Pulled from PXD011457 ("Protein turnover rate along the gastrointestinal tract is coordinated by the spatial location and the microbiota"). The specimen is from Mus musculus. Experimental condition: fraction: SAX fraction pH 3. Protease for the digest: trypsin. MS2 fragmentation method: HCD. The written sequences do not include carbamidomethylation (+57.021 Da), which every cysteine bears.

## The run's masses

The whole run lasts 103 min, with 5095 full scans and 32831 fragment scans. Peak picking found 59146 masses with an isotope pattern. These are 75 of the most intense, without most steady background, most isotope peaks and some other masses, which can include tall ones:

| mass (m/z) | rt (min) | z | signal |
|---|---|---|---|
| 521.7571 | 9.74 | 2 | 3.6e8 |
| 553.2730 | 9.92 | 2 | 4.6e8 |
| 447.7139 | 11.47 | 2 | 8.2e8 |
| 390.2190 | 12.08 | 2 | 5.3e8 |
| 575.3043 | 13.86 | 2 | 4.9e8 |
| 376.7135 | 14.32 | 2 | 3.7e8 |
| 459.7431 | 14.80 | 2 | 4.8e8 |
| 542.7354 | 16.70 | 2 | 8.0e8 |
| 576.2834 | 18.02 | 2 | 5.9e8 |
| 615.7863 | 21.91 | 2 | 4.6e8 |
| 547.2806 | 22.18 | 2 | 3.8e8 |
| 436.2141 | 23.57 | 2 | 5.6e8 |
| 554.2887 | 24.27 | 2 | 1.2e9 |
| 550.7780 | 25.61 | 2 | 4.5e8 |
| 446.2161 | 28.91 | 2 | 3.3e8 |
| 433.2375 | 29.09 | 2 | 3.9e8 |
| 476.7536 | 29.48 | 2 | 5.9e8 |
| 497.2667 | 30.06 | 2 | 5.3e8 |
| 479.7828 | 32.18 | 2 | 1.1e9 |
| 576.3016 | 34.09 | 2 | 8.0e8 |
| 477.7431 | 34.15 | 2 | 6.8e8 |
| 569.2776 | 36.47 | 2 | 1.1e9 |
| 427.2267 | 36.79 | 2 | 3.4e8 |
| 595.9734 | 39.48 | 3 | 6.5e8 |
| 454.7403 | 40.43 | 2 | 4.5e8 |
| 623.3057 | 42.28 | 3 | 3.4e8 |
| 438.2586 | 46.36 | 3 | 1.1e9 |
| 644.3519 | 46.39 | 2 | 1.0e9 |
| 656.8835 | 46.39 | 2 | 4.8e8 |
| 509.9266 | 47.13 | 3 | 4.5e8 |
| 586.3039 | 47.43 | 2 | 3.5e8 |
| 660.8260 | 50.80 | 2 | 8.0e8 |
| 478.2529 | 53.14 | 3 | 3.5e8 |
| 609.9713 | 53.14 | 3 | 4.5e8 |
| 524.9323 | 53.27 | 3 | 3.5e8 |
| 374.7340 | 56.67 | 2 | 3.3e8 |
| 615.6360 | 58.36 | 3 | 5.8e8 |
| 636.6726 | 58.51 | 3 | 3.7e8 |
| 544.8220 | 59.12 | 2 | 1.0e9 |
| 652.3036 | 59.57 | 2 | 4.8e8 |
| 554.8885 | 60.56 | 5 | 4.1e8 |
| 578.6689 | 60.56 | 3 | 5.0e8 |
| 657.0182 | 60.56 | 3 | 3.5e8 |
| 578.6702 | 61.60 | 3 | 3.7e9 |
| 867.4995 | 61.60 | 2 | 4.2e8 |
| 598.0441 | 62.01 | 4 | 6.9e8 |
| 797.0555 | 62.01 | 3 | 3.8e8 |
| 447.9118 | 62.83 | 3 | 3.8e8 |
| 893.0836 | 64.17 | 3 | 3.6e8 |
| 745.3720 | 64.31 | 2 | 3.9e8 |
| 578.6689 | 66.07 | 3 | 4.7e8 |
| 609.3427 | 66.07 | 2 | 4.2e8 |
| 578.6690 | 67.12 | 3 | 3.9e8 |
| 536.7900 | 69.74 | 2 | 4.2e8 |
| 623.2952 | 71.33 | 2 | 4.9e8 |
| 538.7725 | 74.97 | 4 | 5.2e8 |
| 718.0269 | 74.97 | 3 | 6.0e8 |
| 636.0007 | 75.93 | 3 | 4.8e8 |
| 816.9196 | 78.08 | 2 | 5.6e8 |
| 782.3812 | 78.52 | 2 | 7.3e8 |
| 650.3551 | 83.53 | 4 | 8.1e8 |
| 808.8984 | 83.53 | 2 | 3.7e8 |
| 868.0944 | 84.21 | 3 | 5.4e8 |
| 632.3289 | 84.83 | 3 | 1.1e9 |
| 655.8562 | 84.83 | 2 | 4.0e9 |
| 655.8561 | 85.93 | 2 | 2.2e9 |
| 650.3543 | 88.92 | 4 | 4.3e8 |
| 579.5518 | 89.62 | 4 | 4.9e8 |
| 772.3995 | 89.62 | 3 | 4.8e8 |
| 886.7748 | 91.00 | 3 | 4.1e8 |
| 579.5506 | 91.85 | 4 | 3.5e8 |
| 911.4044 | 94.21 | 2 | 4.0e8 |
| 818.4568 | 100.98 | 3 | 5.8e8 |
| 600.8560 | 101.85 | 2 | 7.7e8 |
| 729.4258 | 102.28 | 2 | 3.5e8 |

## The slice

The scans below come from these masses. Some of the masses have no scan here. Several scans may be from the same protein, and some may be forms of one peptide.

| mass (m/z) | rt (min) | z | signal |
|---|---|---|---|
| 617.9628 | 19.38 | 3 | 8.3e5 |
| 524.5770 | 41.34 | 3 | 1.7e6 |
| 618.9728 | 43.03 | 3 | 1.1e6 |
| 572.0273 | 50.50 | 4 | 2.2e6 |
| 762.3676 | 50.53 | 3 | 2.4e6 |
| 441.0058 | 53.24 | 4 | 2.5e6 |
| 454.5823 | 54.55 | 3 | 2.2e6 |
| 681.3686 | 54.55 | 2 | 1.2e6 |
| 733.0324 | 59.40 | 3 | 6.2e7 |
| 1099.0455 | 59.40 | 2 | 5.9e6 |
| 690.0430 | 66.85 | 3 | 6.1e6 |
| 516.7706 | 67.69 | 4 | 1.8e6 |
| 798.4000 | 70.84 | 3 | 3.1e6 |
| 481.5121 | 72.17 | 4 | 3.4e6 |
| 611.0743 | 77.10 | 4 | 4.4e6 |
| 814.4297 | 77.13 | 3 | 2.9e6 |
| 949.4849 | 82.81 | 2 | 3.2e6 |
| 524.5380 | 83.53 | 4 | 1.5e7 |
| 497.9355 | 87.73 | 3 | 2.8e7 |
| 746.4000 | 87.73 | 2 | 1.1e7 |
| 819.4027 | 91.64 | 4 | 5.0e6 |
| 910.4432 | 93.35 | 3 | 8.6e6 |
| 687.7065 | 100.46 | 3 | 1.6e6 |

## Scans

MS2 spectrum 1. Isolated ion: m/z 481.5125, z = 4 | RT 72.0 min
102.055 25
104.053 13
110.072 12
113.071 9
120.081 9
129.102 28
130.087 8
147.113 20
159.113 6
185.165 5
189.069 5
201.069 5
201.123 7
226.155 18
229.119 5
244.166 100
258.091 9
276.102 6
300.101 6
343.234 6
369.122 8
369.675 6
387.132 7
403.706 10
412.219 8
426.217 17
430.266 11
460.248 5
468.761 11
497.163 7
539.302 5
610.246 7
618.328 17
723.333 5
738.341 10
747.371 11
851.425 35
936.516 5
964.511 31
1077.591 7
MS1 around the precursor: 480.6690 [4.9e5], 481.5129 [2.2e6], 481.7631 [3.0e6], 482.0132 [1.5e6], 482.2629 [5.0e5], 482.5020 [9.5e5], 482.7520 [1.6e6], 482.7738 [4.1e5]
Plausible peptides: {"KLHDEDLLLVEGMSVPK": "99%"}
Protein: Bifunctional UDP-N-acetylglucosamine 2-epimerase/N-acetylmannosamine kinase (Gne, Q91WG8)
Fragment ions:
y1 147.113
y2 244.166
y3 343.234
y4 430.266
y6 618.328
y7 747.371
b6 738.341
b6 2+ 369.675
b7 851.425
b7 2+ 426.217
b8 964.511
b9 1077.591
b9 2+ 539.302
y1-H2O 129.102
y1-NH3 130.087
y2-H2O 226.155
a8 936.516
internal-GM 189.069
internal-DL-CO 201.123
internal-DL 229.119
internal-GMS-H2O 258.091
internal-GMS 276.102
internal-HDED 497.163
Imm-E 102.055
Imm-M 104.053
Imm-H 110.072

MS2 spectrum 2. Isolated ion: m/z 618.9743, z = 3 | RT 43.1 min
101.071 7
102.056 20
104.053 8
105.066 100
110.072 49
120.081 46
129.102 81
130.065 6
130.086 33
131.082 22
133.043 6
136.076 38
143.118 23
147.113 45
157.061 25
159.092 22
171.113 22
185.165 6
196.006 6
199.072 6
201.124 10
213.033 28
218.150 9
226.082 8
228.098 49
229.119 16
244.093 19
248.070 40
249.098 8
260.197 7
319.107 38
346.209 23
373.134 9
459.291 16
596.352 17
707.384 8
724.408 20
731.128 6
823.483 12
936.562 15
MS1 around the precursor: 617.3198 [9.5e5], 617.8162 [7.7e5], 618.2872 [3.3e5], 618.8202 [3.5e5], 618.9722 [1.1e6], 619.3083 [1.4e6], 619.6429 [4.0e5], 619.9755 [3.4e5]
Plausible peptides: {"SCAVENEELVQHLGAAK": "99%"}
Protein: Trafficking kinesin-binding protein 1 (Trak1, Q6PD31)
Fragment ions:
y1 147.113
y2 218.150
y4 346.209
y5 459.291
y6 596.352
y7 724.408
y8 823.483
y9 936.562
b2 248.070
b3 319.107
y1-H2O 129.102
y1-NH3 130.086
y2-NH3 201.124
y7-NH3 707.384
internal-ENE 373.134
Imm-Q 101.071
Imm-E 102.056
Imm-H 110.072
Imm-C(cam) 133.043

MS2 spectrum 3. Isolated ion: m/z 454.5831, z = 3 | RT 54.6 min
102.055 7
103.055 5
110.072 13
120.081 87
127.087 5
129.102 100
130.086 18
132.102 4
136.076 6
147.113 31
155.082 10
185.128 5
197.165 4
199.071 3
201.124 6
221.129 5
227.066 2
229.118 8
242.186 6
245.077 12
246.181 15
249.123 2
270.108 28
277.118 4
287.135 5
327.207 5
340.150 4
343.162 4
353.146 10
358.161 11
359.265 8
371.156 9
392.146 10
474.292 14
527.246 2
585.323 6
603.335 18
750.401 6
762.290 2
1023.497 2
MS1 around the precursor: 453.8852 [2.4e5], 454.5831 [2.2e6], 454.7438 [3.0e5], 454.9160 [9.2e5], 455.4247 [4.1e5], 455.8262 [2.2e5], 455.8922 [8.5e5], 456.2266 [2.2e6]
Plausible peptides: {"LKPGDTFEDLVK": "99%"}
Protein: Anoctamin-9 (Ano9, P86044)
Fragment ions:
y1 147.113
y2 246.181
y3 359.265
y4 474.292
y5 603.335
y6 750.401
y9 1023.497
b2 242.186
y1-H2O 129.102
y1-NH3 130.086
y5-H2O 585.323
internal-PG-CO 127.087
internal-PG 155.082
internal-DL-CO 201.124
internal-TF-CO 221.129
internal-ED-H2O 227.066
internal-DL 229.118
internal-ED 245.077
internal-TF 249.123
internal-PGD 270.108
internal-FE 277.118
internal-EDL-H2O 340.150
internal-EDL 358.161
internal-PGDT 371.156
internal-FED 392.146
Imm-E 102.055
Imm-F 120.081

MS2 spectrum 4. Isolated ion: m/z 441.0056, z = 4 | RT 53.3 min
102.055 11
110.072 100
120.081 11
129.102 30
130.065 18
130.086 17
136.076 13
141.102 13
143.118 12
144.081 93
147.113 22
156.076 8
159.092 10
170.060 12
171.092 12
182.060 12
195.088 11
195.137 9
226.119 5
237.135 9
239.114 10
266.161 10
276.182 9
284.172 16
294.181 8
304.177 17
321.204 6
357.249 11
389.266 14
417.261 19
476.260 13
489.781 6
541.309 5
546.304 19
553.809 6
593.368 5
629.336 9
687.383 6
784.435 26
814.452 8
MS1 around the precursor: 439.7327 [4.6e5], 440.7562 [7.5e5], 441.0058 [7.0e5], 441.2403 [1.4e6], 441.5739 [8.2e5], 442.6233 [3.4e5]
Plausible peptides: {"RFIELYRQISAVHK selected as M+1": "99%"}
Protein: Coiled-coil domain-containing protein 93 (Ccdc93, Q7TQK5)
Fragment ions:
y1 147.113
y2 284.172
y5 541.309
b2 304.177
b3 417.261
b4 546.304
b7 2+ 489.781
b8 2+ 553.809
y1-H2O 129.102
y1-NH3 130.086
y2-H2O 266.161
b2-NH3 2+ 144.081
a2 276.182
a3 389.266
internal-VH 237.135
Imm-E 102.055
Imm-H 110.072
Imm-F 120.081
Imm-Y 136.076

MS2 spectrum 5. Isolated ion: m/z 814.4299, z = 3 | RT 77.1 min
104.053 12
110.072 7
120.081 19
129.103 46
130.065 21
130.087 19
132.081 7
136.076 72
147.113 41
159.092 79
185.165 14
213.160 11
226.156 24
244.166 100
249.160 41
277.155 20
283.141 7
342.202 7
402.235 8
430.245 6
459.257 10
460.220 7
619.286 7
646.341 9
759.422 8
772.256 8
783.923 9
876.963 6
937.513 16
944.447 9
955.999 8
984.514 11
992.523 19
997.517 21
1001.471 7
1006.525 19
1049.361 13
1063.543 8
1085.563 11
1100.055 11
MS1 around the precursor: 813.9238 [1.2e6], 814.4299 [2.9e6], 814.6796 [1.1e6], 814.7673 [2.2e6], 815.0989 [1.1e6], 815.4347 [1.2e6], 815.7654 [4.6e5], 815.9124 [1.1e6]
Plausible peptides: {"IVDQIRPDRQTLMWSATWPK": "90%"}
Protein: Probable ATP-dependent RNA helicase DDX5 (Ddx5, Q61656) (or a close relative)
Fragment ions:
y1 147.113
y2 244.166
y3 430.245
b2 213.160
b8 937.513
b13 2+ 783.923
b14 2+ 876.963
b16 2+ 955.999
b17 2+ 1006.525
y1-H2O 129.103
y1-NH3 130.087
y2-H2O 226.156
y16-H2O 2+ 984.514
b17-H2O 2+ 997.517
a2 185.165
Imm-M 104.053
Imm-W 159.092

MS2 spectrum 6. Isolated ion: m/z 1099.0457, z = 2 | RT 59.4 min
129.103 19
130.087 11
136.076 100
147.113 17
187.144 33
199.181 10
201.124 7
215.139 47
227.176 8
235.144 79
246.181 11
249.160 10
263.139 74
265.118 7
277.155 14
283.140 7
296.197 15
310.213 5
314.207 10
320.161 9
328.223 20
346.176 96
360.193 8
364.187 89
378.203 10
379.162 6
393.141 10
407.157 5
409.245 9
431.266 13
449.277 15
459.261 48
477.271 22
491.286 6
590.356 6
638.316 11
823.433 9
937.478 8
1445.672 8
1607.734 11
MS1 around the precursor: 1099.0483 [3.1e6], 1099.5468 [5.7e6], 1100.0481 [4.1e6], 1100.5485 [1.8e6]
Plausible peptides: {"YVTLIYTNYENGKNDYVK": "99%"}
Protein: Glutathione S-transferase P 1 (Gstp1, P19157)
Fragment ions:
y1 147.113
y2 246.181
y3 409.245
y5 638.316
y7 823.433
y8 937.478
y13 1607.734
b2 263.139
b3 364.187
b4 477.271
b5 590.356
y1-H2O 129.103
y1-NH3 130.087
b3-H2O 346.176
b4-H2O 459.261
a2 235.144
a4 449.277
internal-TL-CO 187.144
internal-LI-CO 199.181
internal-VT 201.124
internal-TL 215.139
internal-LI 227.176
internal-IY-CO 249.160
internal-YT 265.118
internal-IY 277.155
internal-VTL-H2O 296.197
internal-TLI-H2O 310.213
internal-VTL 314.207
internal-TLI 328.223
internal-IYT-H2O 360.193
internal-IYT 378.203
internal-YTN 379.162
internal-NDY 393.141
internal-NYE 407.157
internal-TLIY 491.286
Imm-Y 136.076

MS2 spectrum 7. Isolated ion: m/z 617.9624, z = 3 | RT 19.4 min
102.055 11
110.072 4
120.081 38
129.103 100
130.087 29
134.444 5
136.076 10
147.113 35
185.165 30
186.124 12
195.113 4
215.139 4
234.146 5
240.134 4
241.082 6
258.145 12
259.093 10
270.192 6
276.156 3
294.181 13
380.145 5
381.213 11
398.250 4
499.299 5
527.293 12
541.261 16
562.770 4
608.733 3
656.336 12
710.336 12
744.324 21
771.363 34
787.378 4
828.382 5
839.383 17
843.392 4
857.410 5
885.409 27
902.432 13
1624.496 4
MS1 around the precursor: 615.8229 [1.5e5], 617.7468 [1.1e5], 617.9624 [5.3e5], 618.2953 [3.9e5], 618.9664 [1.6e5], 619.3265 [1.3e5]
Plausible peptides: {"RLQEEDGGKEEEASFK": "99%"}
Protein: Midasin (Mdn1, A2ANY6)
Fragment ions:
y1 147.113
y2 294.181
y3 381.213
y6 710.336
y7 839.383
y10 2+ 541.261
b2 270.192
b3 398.250
b4 527.293
b5 656.336
b6 771.363
b7 828.382
b8 885.409
y1-H2O 129.103
y1-NH3 130.087
b10-H2O 2+ 562.770
a4 499.299
a8 857.410
internal-GK 186.124
internal-KE-H2O 240.134
internal-EE-H2O 241.082
internal-KE 258.145
internal-EE 259.093
Imm-E 102.055
Imm-F 120.081

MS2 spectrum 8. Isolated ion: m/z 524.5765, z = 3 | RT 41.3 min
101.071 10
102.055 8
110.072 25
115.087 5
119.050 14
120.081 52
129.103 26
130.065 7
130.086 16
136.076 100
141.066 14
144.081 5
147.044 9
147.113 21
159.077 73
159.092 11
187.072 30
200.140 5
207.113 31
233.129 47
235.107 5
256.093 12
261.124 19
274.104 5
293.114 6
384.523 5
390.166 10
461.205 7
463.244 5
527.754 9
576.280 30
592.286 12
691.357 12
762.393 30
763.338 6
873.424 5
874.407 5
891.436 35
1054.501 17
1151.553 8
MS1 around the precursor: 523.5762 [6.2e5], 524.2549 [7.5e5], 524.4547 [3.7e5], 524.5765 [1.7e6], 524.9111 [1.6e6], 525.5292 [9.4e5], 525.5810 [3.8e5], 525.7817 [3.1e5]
Plausible peptides: {"DASFPYEAVERCK": "99%"}
Protein: A-kinase anchor protein 1, mitochondrial (Akap1, O08715)
Fragment ions:
y1 147.113
y3 463.244
y4 592.286
y5 691.357
y6 762.393
y7 891.436
y8 1054.501
y8 2+ 527.754
y9 1151.553
y9 2+ 576.280
b2 187.072
b3 274.104
y1-H2O 129.103
y1-NH3 130.086
y7-H2O 873.424
y7-NH3 874.407
b3-H2O 256.093
a2 159.077
internal-SF-CO 207.113
internal-PY-CO 233.129
internal-SF 235.107
internal-PY 261.124
internal-YE 293.114
internal-PYE 390.166
internal-PYEA 461.205
Imm-E 102.055
Imm-F 120.081
Imm-Y 136.076

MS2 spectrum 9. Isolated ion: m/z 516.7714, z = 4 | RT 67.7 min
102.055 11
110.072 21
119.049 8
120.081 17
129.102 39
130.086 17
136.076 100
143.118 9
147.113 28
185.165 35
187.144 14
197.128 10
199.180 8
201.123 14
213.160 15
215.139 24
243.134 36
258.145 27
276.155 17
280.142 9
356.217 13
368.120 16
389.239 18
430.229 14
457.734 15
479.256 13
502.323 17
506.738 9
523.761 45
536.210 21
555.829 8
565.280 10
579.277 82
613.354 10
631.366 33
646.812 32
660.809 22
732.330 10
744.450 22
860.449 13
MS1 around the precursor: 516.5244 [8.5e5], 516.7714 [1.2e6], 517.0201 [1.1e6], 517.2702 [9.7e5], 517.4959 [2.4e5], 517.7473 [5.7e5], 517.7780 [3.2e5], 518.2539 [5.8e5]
Plausible peptides: {"MRRDQLNDQYLELLEK": "99%"}
Protein: Coiled-coil domain-containing protein 93 (Ccdc93, Q7TQK5)
Fragment ions:
y1 147.113
y2 276.155
y3 389.239
y4 502.323
y5 631.366
y6 744.450
b4 2+ 280.142
b7 2+ 457.734
b9 2+ 579.277
b10 2+ 660.809
y1-H2O 129.102
y1-NH3 130.086
y2-H2O 258.145
y5-H2O 613.354
b8-NH3 2+ 506.738
internal-LE-CO 215.139
internal-LE 243.134
internal-LEL 356.217
Imm-E 102.055
Imm-Y 136.076

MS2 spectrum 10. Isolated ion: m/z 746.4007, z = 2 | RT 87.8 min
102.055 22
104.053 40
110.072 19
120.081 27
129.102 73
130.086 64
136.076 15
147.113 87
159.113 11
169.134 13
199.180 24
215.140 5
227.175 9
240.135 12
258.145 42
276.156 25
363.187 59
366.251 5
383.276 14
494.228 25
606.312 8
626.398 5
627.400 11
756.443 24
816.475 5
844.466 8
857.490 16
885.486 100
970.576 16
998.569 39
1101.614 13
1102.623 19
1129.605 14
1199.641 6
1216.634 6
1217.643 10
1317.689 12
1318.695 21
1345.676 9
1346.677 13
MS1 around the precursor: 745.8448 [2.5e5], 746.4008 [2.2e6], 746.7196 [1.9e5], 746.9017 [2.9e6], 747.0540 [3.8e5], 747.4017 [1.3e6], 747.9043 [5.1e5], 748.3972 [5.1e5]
Plausible peptides: {"LIRLMEEIMSEK": "99%"}
Protein: Probable ATP-dependent RNA helicase DDX5 (Ddx5, Q61656)
Fragment ions:
y1 147.113
y2 276.156
y3 363.187
y4 494.228
b2 227.175
b3 383.276
b5 627.400
b6 756.443
b7 885.486
b8 998.569
b9 1129.605
b10 1216.634
b11 1345.676
y1-H2O 129.102
y1-NH3 130.086
y2-H2O 258.145
b3-NH3 366.251
a2 199.180
a7 857.490
a8 970.576
a9 1101.614
a11 1317.689
Imm-E 102.055
Imm-M 104.053
b11 M+1 1346.677

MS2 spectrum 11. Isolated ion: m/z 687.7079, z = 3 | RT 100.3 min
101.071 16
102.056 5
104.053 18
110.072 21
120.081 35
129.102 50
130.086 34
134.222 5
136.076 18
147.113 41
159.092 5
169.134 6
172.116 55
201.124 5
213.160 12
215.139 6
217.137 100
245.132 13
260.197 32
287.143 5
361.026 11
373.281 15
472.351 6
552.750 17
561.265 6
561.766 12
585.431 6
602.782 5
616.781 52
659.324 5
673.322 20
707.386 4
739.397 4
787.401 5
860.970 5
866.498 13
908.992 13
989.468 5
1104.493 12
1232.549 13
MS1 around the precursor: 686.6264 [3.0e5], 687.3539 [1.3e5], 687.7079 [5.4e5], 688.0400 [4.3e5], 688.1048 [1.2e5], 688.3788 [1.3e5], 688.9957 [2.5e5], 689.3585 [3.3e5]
Plausible peptides: {"MIPGFRDLTSDDQIVLLK": "90%"}
Protein: Vitamin D3 receptor (Vdr, P48281)
Fragment ions:
y1 147.113
y2 260.197
y3 373.281
y4 472.351
y5 585.431
y16 2+ 908.992
b2 245.132
y1-H2O 129.102
y1-NH3 130.086
a2 217.137
internal-IV 213.160
internal-LT 215.139
Imm-Q 101.071
Imm-M 104.053
Imm-F 120.081

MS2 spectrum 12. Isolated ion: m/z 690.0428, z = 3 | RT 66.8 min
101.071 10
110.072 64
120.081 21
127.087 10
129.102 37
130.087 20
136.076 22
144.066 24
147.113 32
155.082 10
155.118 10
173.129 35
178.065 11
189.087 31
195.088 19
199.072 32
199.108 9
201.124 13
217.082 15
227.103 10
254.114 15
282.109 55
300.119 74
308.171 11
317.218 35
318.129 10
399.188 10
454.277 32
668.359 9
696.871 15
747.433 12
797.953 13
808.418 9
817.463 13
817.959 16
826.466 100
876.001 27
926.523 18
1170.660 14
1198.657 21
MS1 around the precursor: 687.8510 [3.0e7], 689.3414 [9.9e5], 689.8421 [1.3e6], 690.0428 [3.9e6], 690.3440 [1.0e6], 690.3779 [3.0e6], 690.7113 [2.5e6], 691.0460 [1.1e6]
Plausible peptides: {"DTTVGTLSQRITNQVHGLK": "90%"}
Protein: 26S proteasome non-ATPase regulatory subunit 7 (Psmd7, P26516)
Fragment ions:
y1 147.113
y3 317.218
y4 454.277
y13 2+ 747.433
y14 2+ 797.953
y15 2+ 826.466
y16 2+ 876.001
y17 2+ 926.523
b2 217.082
b3 318.129
y1-H2O 129.102
y1-NH3 130.087
y15-H2O 2+ 817.463
y15-NH3 2+ 817.959
b2-H2O 199.072
b3-H2O 300.119
b4-H2O 399.188
a2 189.087
internal-TV-CO 173.129
internal-HG 195.088
internal-TV 201.124
internal-HGL 308.171
Imm-Q 101.071
Imm-H 110.072

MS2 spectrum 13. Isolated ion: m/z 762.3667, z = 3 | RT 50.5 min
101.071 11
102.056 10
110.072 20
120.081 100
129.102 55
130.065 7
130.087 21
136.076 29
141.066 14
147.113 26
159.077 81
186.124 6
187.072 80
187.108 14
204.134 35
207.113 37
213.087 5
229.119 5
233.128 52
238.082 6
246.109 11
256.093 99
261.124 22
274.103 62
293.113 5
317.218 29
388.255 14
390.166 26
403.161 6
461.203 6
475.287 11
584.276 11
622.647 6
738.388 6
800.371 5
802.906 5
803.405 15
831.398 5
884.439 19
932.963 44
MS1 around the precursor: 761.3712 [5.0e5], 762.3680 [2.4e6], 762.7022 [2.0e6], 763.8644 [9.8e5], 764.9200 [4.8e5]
Against scan 8, this peptide measures about 713.37 Da heavier. Recurring here: scan 8's b2, b3 and y1. Moved by the same mass, divided by the ion's charge: scan 8's y8 2+ to 884.439 (y15 2+ here), y9 2+ to 932.963 (y16 2+ here).
Plausible peptides: {"DASFPYEAVERCKQESALGK": "99%"}
Protein: A-kinase anchor protein 1, mitochondrial (Akap1, O08715)
Fragment ions:
y1 147.113
y2 204.134
y3 317.218
y4 388.255
y5 475.287
y13 2+ 738.388
y14 2+ 802.906
y15 2+ 884.439
y16 2+ 932.963
b2 187.072
b3 274.103
y1-H2O 129.102
y1-NH3 130.087
y2-H2O 186.124
y2-NH3 187.108
b3-H2O 256.093
b4-H2O 403.161
a2 159.077
a3 246.109
internal-VE 229.119
internal-PY-CO 233.128
internal-PY 261.124
internal-YE 293.113
internal-PYE 390.166
internal-PYEA 461.203
Imm-Q 101.071
Imm-E 102.056
Imm-F 120.081
Imm-Y 136.076

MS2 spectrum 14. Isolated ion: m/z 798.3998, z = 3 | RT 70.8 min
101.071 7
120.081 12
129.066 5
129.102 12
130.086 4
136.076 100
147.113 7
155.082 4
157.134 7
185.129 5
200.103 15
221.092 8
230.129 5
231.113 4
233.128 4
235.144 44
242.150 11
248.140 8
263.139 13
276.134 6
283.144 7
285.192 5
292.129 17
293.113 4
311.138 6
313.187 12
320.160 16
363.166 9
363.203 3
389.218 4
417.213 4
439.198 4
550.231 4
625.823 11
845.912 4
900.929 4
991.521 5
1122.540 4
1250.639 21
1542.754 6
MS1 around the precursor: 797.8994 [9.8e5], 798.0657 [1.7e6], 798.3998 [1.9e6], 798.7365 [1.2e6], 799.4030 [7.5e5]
Plausible peptides: {"VYGAAIQFYEPYSQERLTEK selected as M+1": "90%"}
Protein: DENN domain-containing protein 4C (Dennd4c, A6H8H2)
Fragment ions:
y1 147.113
y10 1250.639
y10 2+ 625.823
y12 1542.754
b2 263.139
b3 320.160
y1-H2O 129.102
y1-NH3 130.086
y14-NH3 2+ 900.929
a2 235.144
internal-GA 129.066
internal-AI-CO 157.134
internal-AI 185.129
internal-GAA 200.103
internal-YG 221.092
internal-IQ 242.150
internal-QF-CO 248.140
internal-QF 276.134
internal-FY-CO 283.144
internal-YGA 292.129
internal-YE 293.113
internal-FY 311.138
internal-AIQ 313.187
internal-YGAA 363.166
internal-IQF 389.218
internal-QFY 439.198
Imm-Q 101.071
Imm-F 120.081
Imm-Y 136.076

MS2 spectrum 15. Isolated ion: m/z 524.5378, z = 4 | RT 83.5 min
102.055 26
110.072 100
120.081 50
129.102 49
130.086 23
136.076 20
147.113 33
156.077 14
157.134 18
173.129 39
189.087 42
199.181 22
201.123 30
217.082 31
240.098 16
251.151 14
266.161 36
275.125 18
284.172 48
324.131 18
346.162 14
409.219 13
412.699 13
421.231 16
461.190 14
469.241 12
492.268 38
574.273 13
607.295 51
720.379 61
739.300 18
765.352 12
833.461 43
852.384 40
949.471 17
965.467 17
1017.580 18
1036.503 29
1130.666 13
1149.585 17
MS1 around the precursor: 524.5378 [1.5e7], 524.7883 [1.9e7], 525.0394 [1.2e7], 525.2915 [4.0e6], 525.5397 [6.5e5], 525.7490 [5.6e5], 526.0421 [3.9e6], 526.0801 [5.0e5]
Plausible peptides: {"LSEEQQHIIAILLDAHHK": "99%"}
Protein: Vitamin D3 receptor (Vdr, P48281)
Fragment ions:
y1 147.113
y2 284.172
y3 421.231
y4 492.268
y5 607.295
y6 720.379
y7 833.461
y9 1017.580
y10 1130.666
b2 201.123
b7 852.384
b8 965.467
b10 1149.585
y1-H2O 129.102
y1-NH3 130.086
y2-H2O 266.161
a2 173.129
internal-SE-CO 189.087
internal-SE 217.082
internal-HI 251.151
internal-HH 275.125
internal-DAH 324.131
internal-AHH 346.162
internal-DAHH 461.190
Imm-E 102.055
Imm-H 110.072

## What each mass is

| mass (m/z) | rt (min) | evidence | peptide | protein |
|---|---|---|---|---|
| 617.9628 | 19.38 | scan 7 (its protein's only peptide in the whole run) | RLQEEDGGKEEEASFK | Mdn1 (rests on one peptide) |
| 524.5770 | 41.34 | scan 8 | DASFPYEAVERCK | Akap1 |
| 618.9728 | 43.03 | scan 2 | SCAVENEELVQHLGAAK | Trak1 |
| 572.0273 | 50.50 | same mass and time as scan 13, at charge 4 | DASFPYEAVERCKQESALGK | Akap1 |
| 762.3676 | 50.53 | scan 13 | DASFPYEAVERCKQESALGK | Akap1 |
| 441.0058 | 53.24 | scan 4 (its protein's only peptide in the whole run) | RFIELYRQISAVHK selected as M+1 | Ccdc93 (rests on one peptide) |
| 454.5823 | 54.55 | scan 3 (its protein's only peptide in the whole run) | LKPGDTFEDLVK | Ano9 (rests on one peptide) |
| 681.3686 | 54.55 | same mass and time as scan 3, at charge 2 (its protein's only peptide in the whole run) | LKPGDTFEDLVK | Ano9 (rests on one peptide) |
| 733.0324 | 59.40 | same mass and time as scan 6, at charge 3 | YVTLIYTNYENGKNDYVK | Gstp1 |
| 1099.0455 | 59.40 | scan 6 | YVTLIYTNYENGKNDYVK | Gstp1 |
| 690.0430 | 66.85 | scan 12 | DTTVGTLSQRITNQVHGLK | Psmd7 |
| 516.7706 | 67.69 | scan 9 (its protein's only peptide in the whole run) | MRRDQLNDQYLELLEK | Ccdc93 (rests on one peptide) |
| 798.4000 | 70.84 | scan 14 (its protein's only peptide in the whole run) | VYGAAIQFYEPYSQERLTEK selected as M+1 | Dennd4c (rests on one peptide) |
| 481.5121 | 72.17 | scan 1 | KLHDEDLLLVEGMSVPK | Gne |
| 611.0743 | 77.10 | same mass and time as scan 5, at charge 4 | IVDQIRPDRQTLMWSATWPK | Ddx5 (or a close relative) |
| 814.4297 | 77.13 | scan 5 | IVDQIRPDRQTLMWSATWPK | Ddx5 (or a close relative) |
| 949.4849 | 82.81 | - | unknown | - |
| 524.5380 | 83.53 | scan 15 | LSEEQQHIIAILLDAHHK | Vdr |
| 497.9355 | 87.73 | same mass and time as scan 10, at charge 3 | LIRLMEEIMSEK | Ddx5 |
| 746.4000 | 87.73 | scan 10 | LIRLMEEIMSEK | Ddx5 |
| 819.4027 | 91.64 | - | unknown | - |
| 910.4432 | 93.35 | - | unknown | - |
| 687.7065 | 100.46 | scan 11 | MIPGFRDLTSDDQIVLLK | Vdr |

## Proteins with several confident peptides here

- Scans 4 and 9: 2 peptides of Coiled-coil domain-containing protein 93 (Ccdc93, Q7TQK5). These scans cover residues 498-511 and 584-599 of its 629 residues.
- Scans 5 and 10: 2 peptides of Probable ATP-dependent RNA helicase DDX5 (Ddx5, Q61656). These scans cover residues 265-284 and 329-340 of its 614 residues. 1 of the peptides could also come from a close relative.
- Scans 8 and 13: 2 peptides of A-kinase anchor protein 1, mitochondrial (Akap1, O08715). These scans cover residues 149-168 of its 857 residues.
- Scans 11 and 15: 2 peptides of Vitamin D3 receptor (Vdr, P48281). These scans cover residues 124-141 and 242-259 of its 422 residues.